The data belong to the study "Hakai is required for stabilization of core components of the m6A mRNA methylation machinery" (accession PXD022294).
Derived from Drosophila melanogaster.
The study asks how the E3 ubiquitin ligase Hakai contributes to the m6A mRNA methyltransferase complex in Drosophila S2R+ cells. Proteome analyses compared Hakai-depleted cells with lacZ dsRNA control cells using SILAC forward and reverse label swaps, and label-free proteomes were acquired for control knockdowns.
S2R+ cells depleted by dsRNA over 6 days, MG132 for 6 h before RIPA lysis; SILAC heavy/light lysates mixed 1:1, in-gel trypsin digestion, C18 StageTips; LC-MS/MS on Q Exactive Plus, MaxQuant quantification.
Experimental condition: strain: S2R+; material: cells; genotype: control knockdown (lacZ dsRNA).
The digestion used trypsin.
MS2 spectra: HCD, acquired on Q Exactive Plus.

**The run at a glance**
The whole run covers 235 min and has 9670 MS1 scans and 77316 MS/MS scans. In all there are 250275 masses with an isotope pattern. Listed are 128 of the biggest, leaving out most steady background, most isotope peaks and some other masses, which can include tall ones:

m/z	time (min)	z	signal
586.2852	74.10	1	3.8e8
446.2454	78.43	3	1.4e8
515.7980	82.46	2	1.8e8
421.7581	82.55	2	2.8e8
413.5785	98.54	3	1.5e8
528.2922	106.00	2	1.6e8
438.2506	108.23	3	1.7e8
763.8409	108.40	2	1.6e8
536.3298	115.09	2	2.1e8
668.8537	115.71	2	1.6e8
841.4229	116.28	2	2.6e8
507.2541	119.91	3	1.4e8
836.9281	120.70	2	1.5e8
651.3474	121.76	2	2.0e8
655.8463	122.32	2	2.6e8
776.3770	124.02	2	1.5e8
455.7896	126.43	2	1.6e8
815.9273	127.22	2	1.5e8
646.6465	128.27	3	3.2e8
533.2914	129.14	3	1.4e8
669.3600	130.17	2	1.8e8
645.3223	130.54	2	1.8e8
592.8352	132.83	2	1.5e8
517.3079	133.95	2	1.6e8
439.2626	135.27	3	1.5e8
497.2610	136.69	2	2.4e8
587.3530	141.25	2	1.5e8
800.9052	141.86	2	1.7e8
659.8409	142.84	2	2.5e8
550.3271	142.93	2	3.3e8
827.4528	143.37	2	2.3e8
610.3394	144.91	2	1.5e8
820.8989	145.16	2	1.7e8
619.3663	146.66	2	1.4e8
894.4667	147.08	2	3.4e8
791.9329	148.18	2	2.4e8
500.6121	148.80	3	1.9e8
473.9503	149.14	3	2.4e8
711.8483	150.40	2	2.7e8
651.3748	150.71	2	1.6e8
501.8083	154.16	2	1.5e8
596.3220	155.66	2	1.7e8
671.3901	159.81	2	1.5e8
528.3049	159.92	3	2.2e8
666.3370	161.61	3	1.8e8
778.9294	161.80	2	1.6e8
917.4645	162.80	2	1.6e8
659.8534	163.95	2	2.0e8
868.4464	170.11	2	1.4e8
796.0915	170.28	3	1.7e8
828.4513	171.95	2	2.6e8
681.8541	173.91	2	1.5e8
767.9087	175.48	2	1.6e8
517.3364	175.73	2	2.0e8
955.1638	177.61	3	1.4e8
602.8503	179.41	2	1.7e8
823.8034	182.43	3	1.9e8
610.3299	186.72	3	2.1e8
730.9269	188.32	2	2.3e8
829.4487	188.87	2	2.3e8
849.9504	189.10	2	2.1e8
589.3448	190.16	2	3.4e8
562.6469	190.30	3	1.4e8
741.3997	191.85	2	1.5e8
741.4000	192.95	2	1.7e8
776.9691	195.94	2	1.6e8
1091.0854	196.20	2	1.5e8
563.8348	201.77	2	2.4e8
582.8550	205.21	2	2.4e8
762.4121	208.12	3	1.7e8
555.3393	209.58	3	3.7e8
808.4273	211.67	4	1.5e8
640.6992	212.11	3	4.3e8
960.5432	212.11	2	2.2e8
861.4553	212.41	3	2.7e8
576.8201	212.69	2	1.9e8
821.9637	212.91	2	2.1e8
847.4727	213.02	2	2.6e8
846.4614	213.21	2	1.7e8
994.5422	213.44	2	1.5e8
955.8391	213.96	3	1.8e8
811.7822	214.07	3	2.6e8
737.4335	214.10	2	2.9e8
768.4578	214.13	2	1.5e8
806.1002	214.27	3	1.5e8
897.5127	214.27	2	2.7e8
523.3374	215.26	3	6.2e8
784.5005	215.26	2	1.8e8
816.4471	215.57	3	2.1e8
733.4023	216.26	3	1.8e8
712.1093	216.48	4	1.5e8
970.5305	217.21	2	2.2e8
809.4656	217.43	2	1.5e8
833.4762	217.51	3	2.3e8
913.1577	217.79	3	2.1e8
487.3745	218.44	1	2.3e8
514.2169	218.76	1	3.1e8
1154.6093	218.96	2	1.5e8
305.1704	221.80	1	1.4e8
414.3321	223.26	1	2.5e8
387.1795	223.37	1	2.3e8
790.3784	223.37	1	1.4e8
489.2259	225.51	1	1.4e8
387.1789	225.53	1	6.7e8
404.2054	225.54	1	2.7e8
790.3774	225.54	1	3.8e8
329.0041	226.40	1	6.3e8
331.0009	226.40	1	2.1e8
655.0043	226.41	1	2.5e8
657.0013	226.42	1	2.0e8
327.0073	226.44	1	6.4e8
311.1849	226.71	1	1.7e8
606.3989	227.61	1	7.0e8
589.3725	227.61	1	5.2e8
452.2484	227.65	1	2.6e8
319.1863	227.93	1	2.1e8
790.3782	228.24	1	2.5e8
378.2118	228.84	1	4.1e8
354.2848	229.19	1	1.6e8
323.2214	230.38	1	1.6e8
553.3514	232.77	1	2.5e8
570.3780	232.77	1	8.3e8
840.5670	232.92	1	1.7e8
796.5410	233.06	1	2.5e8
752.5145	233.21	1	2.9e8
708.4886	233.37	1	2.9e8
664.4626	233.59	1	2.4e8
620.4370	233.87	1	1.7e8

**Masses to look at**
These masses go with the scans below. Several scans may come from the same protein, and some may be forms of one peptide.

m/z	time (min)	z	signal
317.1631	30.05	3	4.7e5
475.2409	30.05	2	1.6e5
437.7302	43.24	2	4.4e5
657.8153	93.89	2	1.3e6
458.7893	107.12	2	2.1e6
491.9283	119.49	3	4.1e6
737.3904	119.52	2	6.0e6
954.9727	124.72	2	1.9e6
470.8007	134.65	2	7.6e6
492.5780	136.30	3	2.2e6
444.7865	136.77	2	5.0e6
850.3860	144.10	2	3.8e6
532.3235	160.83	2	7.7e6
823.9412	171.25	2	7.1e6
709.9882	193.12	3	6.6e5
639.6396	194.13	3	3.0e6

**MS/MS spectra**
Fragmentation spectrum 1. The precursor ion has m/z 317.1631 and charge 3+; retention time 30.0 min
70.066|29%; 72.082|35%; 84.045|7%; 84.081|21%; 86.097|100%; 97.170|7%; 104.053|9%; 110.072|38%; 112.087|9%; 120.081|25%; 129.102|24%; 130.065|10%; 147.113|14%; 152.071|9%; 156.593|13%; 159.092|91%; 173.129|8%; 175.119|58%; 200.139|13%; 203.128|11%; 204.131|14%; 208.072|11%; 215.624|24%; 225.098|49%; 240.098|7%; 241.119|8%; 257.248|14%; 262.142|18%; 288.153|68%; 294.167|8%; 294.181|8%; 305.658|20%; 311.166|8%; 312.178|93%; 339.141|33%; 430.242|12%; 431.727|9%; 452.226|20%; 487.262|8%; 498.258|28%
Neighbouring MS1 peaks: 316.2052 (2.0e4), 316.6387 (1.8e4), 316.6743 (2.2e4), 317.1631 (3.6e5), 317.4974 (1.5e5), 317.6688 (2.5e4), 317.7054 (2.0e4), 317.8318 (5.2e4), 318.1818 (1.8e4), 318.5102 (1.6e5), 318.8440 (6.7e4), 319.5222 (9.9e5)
First choice: SHNLWHR [near certain]
From: Transcription-associated protein 1 (Nipped-A, Q8I8U7)
Ion assignments: {"175.119": "y1", "312.178": "y2", "156.593": "y2++", "498.258": "y3", "431.727": "y6++", "288.153": "y6+++", "225.098": "b2", "339.141": "b3", "452.226": "b4", "294.167": "y2-H2O", "241.119": "y3-NH3++", "86.097": "Imm-L/I", "110.072": "Imm-H", "112.087": "Imm-R-NH3", "159.092": "Imm-W"}

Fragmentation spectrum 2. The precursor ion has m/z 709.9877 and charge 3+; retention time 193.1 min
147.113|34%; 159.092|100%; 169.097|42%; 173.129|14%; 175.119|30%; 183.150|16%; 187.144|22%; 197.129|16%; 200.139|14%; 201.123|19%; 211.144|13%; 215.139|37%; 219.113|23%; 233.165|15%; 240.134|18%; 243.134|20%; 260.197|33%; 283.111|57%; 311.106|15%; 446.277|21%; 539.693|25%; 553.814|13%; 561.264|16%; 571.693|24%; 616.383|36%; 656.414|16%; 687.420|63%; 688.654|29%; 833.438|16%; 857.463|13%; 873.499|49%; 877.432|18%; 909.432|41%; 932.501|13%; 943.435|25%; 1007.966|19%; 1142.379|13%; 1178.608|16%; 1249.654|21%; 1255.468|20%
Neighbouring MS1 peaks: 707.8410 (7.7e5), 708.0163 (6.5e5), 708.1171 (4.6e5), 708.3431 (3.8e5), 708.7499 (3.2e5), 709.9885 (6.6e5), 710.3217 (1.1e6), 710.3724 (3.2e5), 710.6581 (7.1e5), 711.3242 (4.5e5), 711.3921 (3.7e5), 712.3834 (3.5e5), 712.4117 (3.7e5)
First choice: M[+15.9949]YSSM[+15.9949]HEEDLWAGLWLK [near certain]
From: Transcription-associated protein 1 (Nipped-A, Q8I8U7)
Ion assignments: {"147.113": "y1", "260.197": "y2", "446.277": "y3", "616.383": "y5", "687.420": "y6", "873.499": "y7", "909.432": "y15++", "311.106": "b2", "1142.379": "b9", "571.693": "b9++", "1255.468": "b10", "877.432": "y15-CH4SO++", "283.111": "a2", "688.654": "prec-CH4SO+++", "159.092": "Imm-W"}

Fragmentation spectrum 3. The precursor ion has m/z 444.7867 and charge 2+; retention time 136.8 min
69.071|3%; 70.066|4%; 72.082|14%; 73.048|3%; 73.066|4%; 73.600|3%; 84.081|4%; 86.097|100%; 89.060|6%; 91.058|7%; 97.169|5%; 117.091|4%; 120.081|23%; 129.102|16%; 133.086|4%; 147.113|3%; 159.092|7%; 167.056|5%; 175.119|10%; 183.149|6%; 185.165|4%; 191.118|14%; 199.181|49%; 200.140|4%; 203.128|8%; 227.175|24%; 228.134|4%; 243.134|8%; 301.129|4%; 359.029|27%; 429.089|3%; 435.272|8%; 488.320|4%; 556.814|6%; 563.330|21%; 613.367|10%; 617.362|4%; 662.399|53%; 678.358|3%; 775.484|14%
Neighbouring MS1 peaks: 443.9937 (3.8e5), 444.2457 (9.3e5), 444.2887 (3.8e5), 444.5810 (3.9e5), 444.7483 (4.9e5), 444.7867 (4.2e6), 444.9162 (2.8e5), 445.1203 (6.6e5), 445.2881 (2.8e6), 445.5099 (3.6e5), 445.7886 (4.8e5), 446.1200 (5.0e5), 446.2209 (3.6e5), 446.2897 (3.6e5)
First choice: ILVQFIR [very likely]
From: Transcription-associated protein 1 (Nipped-A, Q8I8U7)
Ion assignments: {"175.119": "y1", "435.272": "y3", "563.330": "y4", "662.399": "y5", "775.484": "y6", "227.175": "b2", "199.181": "a2", "200.140": "int. VQ-CO", "228.134": "int. VQ", "72.082": "Imm-V", "86.097": "Imm-L/I", "120.081": "Imm-F"}

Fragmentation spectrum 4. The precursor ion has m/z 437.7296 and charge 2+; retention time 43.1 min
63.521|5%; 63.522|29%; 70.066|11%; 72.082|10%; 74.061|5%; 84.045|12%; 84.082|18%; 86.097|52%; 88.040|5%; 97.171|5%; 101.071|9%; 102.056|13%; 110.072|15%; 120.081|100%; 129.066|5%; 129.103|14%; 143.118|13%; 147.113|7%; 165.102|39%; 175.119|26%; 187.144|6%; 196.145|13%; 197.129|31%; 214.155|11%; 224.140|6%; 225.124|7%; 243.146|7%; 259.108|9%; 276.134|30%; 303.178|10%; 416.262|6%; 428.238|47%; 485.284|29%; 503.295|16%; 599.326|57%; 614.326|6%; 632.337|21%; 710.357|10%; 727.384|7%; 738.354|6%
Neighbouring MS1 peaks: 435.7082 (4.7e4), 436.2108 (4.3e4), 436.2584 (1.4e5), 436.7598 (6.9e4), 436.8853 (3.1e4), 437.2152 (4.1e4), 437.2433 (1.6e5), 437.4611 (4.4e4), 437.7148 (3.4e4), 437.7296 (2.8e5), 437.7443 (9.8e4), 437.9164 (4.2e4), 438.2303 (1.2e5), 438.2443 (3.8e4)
First choice: FQNPNVR [likely]
From: Transcription-associated protein 1 (Nipped-A, Q8I8U7), if the peptide is right
Ion assignments: {"175.119": "y1", "485.284": "y4", "243.146": "y4++", "599.326": "y5", "727.384": "y6", "276.134": "b2", "710.357": "y6-NH3", "259.108": "b2-NH3", "70.066": "Imm-P", "72.082": "Imm-V", "84.045": "Imm-Q-NH3", "101.071": "Imm-Q", "120.081": "Imm-F"}

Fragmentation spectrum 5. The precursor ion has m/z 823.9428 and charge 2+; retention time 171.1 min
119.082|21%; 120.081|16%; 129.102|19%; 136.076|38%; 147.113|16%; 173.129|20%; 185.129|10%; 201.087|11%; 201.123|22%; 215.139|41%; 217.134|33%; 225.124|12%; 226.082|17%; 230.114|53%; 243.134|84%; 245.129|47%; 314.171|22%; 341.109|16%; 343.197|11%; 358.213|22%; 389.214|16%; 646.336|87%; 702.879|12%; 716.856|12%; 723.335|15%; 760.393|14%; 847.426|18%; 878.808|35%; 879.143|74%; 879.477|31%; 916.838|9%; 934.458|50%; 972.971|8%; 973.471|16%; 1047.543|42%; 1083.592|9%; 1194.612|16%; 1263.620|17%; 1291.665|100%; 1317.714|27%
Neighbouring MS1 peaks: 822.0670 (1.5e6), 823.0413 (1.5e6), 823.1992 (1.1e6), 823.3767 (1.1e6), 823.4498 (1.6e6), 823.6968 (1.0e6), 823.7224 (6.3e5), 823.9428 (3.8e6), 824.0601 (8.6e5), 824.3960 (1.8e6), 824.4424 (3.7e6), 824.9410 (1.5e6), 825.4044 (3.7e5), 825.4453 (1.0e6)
First choice: ELIPFLSSGTNVNQK [near certain]
From: Transcription-associated protein 1 (Nipped-A, Q8I8U7)
Ion assignments: {"147.113": "y1", "389.214": "y3", "760.393": "y7", "847.426": "y8", "934.458": "y9", "1047.543": "y10", "1194.612": "y11", "1291.665": "y12", "646.336": "y12++", "702.879": "y13++", "243.134": "b2", "129.102": "y1-H2O", "225.124": "b2-H2O", "215.139": "a2", "173.129": "int. LS-CO", "201.123": "int. LS", "217.134": "int. PF-CO", "245.129": "int. PF", "358.213": "int. IPF", "120.081": "Imm-F"}

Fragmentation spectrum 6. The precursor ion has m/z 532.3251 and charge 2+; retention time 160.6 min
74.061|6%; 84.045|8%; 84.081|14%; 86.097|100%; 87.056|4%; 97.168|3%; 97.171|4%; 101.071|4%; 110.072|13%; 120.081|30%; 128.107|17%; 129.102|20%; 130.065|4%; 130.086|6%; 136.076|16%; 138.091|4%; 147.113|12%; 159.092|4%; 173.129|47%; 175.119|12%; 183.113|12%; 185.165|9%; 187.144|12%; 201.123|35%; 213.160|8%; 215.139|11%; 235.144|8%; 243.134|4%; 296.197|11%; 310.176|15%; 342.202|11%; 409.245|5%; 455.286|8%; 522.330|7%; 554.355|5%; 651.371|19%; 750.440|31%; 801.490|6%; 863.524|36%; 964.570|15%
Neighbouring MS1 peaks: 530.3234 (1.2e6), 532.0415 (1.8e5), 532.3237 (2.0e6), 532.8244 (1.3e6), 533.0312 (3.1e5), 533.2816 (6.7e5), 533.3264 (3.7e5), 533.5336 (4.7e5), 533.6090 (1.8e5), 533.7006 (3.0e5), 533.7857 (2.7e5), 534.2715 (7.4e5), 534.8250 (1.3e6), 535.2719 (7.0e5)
First choice: VTLVELVYK [near certain]
From: Transcription-associated protein 1 (Nipped-A, Q8I8U7)
Ion assignments: {"147.113": "y1", "310.176": "y2", "409.245": "y3", "522.330": "y4", "651.371": "y5", "750.440": "y6", "863.524": "y7", "964.570": "y8", "201.123": "b2", "129.102": "y1-H2O", "130.086": "y1-NH3", "183.113": "b2-H2O", "296.197": "b3-H2O", "173.129": "a2", "185.165": "int. LV-CO", "187.144": "int. TL-CO", "213.160": "int. LV", "215.139": "int. TL", "243.134": "int. EL", "342.202": "int. LVE", "455.286": "int. LVEL", "74.061": "Imm-T", "84.045": "Imm-E-H2O", "84.081": "Imm-K-NH3", "86.097": "Imm-L/I", "136.076": "Imm-Y"}

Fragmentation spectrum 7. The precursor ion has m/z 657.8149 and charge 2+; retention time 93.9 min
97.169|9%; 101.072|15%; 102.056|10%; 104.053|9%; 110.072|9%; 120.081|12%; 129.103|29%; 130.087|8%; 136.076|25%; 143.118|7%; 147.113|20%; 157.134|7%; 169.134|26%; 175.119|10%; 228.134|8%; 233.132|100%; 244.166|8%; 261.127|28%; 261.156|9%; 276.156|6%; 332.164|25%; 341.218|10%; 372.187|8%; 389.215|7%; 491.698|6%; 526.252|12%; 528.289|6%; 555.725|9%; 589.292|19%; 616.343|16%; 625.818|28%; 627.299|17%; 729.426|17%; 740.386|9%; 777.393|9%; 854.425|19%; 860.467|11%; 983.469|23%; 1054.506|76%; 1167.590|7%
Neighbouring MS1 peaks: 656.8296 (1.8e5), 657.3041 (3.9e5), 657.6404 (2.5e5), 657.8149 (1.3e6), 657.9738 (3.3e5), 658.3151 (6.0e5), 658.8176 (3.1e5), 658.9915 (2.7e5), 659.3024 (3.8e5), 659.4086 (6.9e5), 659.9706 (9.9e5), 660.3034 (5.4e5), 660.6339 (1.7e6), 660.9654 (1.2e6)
First choice: M[+15.9949]IAENLTSYEK [near certain]
From: Transcription-associated protein 1 (Nipped-A, Q8I8U7)
Ion assignments: {"147.113": "y1", "276.156": "y2", "526.252": "y4", "627.299": "y5", "740.386": "y6", "854.425": "y7", "983.469": "y8", "1054.506": "y9", "1167.590": "y10", "261.127": "b2", "332.164": "b3", "129.103": "y1-H2O", "130.087": "y1-NH3", "233.132": "a2", "625.818": "prec-CH4SO++", "228.134": "int. NL", "102.056": "Imm-E", "104.053": "Imm-M", "136.076": "Imm-Y"}

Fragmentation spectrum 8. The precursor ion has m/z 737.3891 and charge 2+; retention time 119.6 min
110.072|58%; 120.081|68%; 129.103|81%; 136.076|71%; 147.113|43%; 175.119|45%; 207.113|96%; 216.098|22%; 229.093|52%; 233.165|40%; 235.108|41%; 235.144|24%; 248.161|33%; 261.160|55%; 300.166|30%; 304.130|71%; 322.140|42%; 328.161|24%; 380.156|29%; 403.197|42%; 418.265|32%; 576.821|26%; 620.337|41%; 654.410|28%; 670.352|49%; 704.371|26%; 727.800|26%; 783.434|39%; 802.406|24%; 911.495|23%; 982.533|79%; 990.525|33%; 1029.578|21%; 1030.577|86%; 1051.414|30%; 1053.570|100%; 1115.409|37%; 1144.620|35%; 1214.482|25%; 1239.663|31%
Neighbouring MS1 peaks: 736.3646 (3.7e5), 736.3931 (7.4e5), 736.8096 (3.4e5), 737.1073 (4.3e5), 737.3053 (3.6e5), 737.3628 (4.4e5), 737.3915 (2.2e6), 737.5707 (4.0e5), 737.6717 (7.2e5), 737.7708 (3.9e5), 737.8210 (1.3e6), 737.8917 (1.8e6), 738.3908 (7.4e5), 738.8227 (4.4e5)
First choice: SFSVAAQLHDGLTK [near certain]
From: Transcription-associated protein 1 (Nipped-A, Q8I8U7)
Ion assignments: {"147.113": "y1", "248.161": "y2", "418.265": "y4", "670.352": "y6", "783.434": "y7", "911.495": "y8", "982.533": "y9", "1053.570": "y10", "576.821": "y11++", "1239.663": "y12", "620.337": "y12++", "235.108": "b2", "322.140": "b3", "129.103": "y1-H2O", "304.130": "b3-H2O", "403.197": "b4-H2O", "207.113": "a2", "110.072": "Imm-H", "120.081": "Imm-F"}

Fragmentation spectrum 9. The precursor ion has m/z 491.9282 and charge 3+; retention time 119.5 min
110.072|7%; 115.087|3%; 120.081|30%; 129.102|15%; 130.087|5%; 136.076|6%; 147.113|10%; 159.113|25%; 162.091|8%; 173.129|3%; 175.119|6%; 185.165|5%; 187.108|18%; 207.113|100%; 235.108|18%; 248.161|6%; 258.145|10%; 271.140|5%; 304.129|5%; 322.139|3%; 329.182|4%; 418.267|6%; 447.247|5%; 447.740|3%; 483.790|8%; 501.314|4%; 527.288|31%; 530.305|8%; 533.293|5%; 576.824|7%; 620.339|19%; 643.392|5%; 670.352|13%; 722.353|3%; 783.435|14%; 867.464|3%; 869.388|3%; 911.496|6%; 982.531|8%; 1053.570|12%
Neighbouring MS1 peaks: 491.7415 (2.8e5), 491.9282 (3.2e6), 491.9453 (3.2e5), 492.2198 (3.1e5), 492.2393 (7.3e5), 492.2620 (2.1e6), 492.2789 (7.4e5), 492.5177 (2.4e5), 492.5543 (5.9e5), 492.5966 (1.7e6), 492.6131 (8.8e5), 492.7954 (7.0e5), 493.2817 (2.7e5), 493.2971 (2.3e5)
Same neutral mass as scan 8, in a different charge state and at about the same time. Recurring here: that scan's y4, y6, y7, y8, y9, y10, y11++ and y12++.
First choice: SFSVAAQLHDGLTK [near certain]
From: Transcription-associated protein 1 (Nipped-A, Q8I8U7)
Ion assignments: {"147.113": "y1", "248.161": "y2", "418.267": "y4", "533.293": "y5", "670.352": "y6", "783.435": "y7", "911.496": "y8", "982.531": "y9", "1053.570": "y10", "527.288": "y10++", "576.824": "y11++", "620.339": "y12++", "235.108": "b2", "322.139": "b3", "129.102": "y1-H2O", "130.087": "y1-NH3", "258.145": "y5-H2O++", "447.247": "y8-H2O++", "447.740": "y8-NH3++", "304.129": "b3-H2O", "207.113": "a2", "159.113": "int. SV-CO", "187.108": "int. SV", "271.140": "int. AAQ", "329.182": "int. SVAA", "110.072": "Imm-H", "120.081": "Imm-F"}

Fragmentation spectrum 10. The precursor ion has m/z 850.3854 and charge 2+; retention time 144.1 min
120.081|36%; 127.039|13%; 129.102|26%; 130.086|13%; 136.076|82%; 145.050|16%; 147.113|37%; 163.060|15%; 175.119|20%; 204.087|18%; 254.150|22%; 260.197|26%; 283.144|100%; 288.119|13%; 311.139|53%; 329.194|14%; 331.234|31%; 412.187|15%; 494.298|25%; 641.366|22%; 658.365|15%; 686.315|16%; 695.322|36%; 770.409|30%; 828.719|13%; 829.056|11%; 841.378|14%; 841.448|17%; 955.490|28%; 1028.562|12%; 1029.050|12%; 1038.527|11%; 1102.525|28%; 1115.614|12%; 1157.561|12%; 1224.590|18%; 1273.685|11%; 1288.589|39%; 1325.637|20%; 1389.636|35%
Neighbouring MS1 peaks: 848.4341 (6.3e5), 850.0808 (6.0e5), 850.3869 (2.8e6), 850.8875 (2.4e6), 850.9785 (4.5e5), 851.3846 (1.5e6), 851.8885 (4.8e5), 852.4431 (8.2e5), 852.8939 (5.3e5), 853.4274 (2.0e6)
First choice: YFTGEM[+15.9949]NAEFYALK [near certain]
From: Transcription-associated protein 1 (Nipped-A, Q8I8U7)
Ion assignments: {"147.113": "y1", "260.197": "y2", "331.234": "y3", "494.298": "y4", "641.366": "y5", "770.409": "y6", "841.448": "y7", "955.490": "y8", "1102.525": "y9", "1288.589": "y11", "1389.636": "y12", "695.322": "y12++", "311.139": "b2", "412.187": "b3", "129.102": "y1-H2O", "130.086": "y1-NH3", "1038.527": "y9-CH4SO", "1224.590": "y11-CH4SO", "1325.637": "y12-CH4SO", "686.315": "y12-H2O++", "283.144": "a2", "841.378": "prec-H2O++", "288.119": "int. TGE", "120.081": "Imm-F", "136.076": "Imm-Y"}

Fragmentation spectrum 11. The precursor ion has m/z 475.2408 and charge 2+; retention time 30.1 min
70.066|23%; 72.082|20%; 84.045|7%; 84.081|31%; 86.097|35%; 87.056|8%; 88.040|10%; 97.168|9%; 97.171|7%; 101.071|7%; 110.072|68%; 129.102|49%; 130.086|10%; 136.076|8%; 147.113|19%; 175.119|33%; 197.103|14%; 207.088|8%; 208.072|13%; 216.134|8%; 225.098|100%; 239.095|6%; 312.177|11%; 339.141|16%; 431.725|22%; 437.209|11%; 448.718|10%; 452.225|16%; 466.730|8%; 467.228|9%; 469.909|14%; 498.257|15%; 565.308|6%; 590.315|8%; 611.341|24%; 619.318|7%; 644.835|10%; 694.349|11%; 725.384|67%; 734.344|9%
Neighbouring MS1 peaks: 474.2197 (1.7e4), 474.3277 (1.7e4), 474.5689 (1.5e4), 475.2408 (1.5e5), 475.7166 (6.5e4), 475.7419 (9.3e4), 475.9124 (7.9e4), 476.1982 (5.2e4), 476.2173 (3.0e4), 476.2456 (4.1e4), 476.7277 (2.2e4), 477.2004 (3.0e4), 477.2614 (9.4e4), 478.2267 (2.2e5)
Same neutral mass as scan 1, in a different charge state and at about the same time. Recurring here: that scan's b2, b3, b4, y1, y2, y3 and y6++.
First choice: SHNLWHR [near certain]
From: Transcription-associated protein 1 (Nipped-A, Q8I8U7)
Ion assignments: {"175.119": "y1", "312.177": "y2", "498.257": "y3", "611.341": "y4", "725.384": "y5", "431.725": "y6++", "225.098": "b2", "339.141": "b3", "452.225": "b4", "207.088": "b2-H2O", "197.103": "a2", "466.730": "prec-NH3++", "86.097": "Imm-L/I", "87.056": "Imm-N", "110.072": "Imm-H", "467.228": "prec-NH3++ isotope"}

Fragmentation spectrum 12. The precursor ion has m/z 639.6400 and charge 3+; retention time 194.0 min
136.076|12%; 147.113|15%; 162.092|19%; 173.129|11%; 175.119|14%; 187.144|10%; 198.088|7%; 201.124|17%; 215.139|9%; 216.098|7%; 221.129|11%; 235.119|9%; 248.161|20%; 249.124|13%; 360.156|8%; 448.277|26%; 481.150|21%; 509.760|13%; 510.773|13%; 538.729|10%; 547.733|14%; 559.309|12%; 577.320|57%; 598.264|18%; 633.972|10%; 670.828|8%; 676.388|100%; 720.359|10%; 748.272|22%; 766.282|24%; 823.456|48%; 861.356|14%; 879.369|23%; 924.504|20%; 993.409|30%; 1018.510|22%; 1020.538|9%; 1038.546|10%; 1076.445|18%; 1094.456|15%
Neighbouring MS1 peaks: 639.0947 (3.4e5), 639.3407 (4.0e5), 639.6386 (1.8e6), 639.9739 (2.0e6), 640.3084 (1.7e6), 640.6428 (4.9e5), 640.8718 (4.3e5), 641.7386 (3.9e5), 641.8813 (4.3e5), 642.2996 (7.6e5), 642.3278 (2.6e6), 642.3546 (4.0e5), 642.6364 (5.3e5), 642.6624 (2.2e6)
First choice: DC[+125.0477]HPSTLNTFVESLTK [near certain]
From: Transcription-associated protein 1 (Nipped-A, Q8I8U7)
Ion assignments: {"147.113": "y1", "248.161": "y2", "448.277": "y4", "577.320": "y5", "676.388": "y6", "823.456": "y7", "924.504": "y8", "1038.546": "y9", "481.150": "b3", "766.282": "b6", "879.369": "b7", "993.409": "b8", "1094.456": "b9", "547.733": "b9++", "559.309": "y5-H2O", "1020.538": "y9-H2O", "510.773": "y9-H2O++", "748.272": "b6-H2O", "861.356": "b7-H2O", "1076.445": "b9-H2O", "538.729": "b9-H2O++", "173.129": "int. SL-CO", "187.144": "int. TL-CO", "198.088": "int. NT-H2O", "201.124": "int. SL", "215.139": "int. TL", "216.098": "int. NT", "221.129": "int. TF-CO", "235.119": "int. HP", "249.124": "int. TF"}

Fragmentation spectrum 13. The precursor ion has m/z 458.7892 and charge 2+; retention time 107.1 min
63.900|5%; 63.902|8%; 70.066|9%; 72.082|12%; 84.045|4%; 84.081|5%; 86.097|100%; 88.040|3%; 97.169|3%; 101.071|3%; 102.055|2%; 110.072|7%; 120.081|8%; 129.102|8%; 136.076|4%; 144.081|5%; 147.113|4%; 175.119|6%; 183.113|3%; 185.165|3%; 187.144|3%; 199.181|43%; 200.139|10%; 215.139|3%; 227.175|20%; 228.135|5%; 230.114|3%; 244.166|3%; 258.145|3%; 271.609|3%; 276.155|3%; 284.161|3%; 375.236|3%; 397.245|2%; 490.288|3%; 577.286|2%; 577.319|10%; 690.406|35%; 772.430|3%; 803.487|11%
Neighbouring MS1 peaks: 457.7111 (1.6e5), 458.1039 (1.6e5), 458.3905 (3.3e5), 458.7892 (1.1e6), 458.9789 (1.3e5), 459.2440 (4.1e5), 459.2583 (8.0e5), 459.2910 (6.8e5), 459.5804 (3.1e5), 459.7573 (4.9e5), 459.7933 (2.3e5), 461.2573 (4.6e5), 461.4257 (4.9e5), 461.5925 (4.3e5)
First choice: ILISTLEK [near certain]
From: Transcription-associated protein 1 (Nipped-A, Q8I8U7)
Ion assignments: {"147.113": "y1", "276.155": "y2", "490.288": "y4", "577.319": "y5", "690.406": "y6", "803.487": "y7", "227.175": "b2", "129.102": "y1-H2O", "258.145": "y2-H2O", "199.181": "a2", "187.144": "int. TL-CO", "215.139": "int. TL", "84.045": "Imm-E-H2O", "84.081": "Imm-K-NH3", "86.097": "Imm-L/I", "102.055": "Imm-E"}

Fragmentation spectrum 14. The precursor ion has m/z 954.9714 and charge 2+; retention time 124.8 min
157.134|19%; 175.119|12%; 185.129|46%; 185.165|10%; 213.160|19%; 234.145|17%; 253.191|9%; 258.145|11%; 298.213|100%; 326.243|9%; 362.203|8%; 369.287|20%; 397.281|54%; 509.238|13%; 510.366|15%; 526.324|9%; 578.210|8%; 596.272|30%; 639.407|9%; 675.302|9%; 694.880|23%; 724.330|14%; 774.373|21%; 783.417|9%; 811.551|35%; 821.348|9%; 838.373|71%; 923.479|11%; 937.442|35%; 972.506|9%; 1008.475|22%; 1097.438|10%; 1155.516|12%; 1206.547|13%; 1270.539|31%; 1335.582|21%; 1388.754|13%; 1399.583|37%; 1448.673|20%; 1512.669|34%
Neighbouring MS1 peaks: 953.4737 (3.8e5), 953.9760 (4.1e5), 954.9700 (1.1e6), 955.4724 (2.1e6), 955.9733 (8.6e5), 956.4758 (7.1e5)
First choice: AILVLEDM[+15.9949]AVNQSM[+15.9949]QSK [near certain]
From: Transcription-associated protein 1 (Nipped-A, Q8I8U7)
Ion assignments: {"234.145": "y2", "362.203": "y3", "509.238": "y4", "596.272": "y5", "724.330": "y6", "838.373": "y7", "937.442": "y8", "1008.475": "y9", "1155.516": "y10", "1270.539": "y11", "1399.583": "y12", "1512.669": "y13", "185.129": "b2", "298.213": "b3", "397.281": "b4", "510.366": "b5", "639.407": "b6", "972.506": "b9", "774.373": "y7-CH4SO", "821.348": "y7-NH3", "1206.547": "y11-CH4SO", "1335.582": "y12-CH4SO", "1448.673": "y13-CH4SO", "157.134": "a2", "369.287": "a4", "185.165": "int. LV-CO", "213.160": "int. LV", "326.243": "int. ILV"}

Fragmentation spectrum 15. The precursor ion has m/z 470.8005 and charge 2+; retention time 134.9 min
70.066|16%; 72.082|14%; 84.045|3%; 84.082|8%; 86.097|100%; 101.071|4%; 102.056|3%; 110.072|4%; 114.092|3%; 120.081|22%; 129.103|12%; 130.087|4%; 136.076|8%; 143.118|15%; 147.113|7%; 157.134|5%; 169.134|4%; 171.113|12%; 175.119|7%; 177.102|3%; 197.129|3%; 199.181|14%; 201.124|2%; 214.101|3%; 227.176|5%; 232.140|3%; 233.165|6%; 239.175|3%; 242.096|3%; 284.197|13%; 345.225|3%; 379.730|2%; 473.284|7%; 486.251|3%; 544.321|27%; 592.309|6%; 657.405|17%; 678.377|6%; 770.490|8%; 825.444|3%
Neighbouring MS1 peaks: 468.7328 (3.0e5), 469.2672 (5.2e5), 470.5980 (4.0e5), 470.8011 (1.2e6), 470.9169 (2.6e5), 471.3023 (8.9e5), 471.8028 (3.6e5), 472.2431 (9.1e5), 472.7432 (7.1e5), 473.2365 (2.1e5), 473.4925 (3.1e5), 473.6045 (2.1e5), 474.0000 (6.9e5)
First choice: GLLLAQIGR [near certain]
From: Transcription-associated protein 1 (Nipped-A, Q8I8U7)
Ion assignments: {"175.119": "y1", "232.140": "y2", "345.225": "y3", "473.284": "y4", "544.321": "y5", "657.405": "y6", "770.490": "y7", "171.113": "b2", "284.197": "b3", "143.118": "a2", "199.181": "int. LL-CO", "227.176": "int. LL", "84.045": "Imm-Q-NH3", "86.097": "Imm-L/I", "101.071": "Imm-Q"}

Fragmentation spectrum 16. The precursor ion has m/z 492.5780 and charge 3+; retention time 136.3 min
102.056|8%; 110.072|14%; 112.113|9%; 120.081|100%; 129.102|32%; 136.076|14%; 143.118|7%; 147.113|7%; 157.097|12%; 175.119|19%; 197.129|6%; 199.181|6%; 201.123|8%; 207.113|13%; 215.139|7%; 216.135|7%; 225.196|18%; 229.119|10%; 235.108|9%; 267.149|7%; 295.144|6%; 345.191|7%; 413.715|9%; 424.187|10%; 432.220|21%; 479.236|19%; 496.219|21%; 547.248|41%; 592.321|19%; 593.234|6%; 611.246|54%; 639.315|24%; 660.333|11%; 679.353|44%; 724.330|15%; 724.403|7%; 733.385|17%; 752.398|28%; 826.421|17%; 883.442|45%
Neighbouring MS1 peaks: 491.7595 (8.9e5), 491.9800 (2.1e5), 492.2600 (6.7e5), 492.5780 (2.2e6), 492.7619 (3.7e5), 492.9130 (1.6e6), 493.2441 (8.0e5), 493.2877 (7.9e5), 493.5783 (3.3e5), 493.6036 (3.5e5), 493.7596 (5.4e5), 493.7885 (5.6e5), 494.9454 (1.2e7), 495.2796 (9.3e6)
First choice: SKFFEILDSSM[+15.9949]R [near certain]
From: Transcription-associated protein 1 (Nipped-A, Q8I8U7)
Ion assignments: {"175.119": "y1", "496.219": "y4", "611.246": "y5", "724.330": "y6", "216.135": "b2", "639.315": "b5", "752.398": "b6", "432.220": "y4-CH4SO", "547.248": "y5-CH4SO", "593.234": "y5-H2O", "660.333": "y6-CH4SO", "345.191": "b3-H2O", "724.403": "a6", "424.187": "int. FFE", "102.056": "Imm-E", "120.081": "Imm-F"}

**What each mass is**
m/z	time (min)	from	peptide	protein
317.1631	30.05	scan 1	SHNLWHR	Nipped-A
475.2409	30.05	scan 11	SHNLWHR	Nipped-A
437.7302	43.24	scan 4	FQNPNVR (uncertain)	Nipped-A, if the peptide is right
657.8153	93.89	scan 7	M[+15.9949]IAENLTSYEK	Nipped-A
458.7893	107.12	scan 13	ILISTLEK	Nipped-A
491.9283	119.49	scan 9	SFSVAAQLHDGLTK	Nipped-A
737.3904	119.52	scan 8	SFSVAAQLHDGLTK	Nipped-A
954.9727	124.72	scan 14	AILVLEDM[+15.9949]AVNQSM[+15.9949]QSK	Nipped-A
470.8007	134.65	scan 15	GLLLAQIGR	Nipped-A
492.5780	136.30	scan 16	SKFFEILDSSM[+15.9949]R	Nipped-A
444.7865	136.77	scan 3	ILVQFIR	Nipped-A
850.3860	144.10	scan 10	YFTGEM[+15.9949]NAEFYALK	Nipped-A
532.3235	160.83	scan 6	VTLVELVYK	Nipped-A
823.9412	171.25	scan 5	ELIPFLSSGTNVNQK	Nipped-A
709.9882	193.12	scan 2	M[+15.9949]YSSM[+15.9949]HEEDLWAGLWLK	Nipped-A
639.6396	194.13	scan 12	DC[+125.0477]HPSTLNTFVESLTK	Nipped-A

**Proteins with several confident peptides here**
- Scans 1, 2, 3, 5, 6, 7, 8, 9, 10, 11, 12, 13, 14, 15 and 16: 13 peptides of Transcription-associated protein 1 (Nipped-A, Q8I8U7). These scans cover residues 2167-2177, 2207-2213, 2378-2389, 2504-2512, 2569-2599, 2617-2640, 2667-2683, 3010-3032, 3039-3052 and 3112-3119 of its 3790 residues. Scan 4 may belong here too.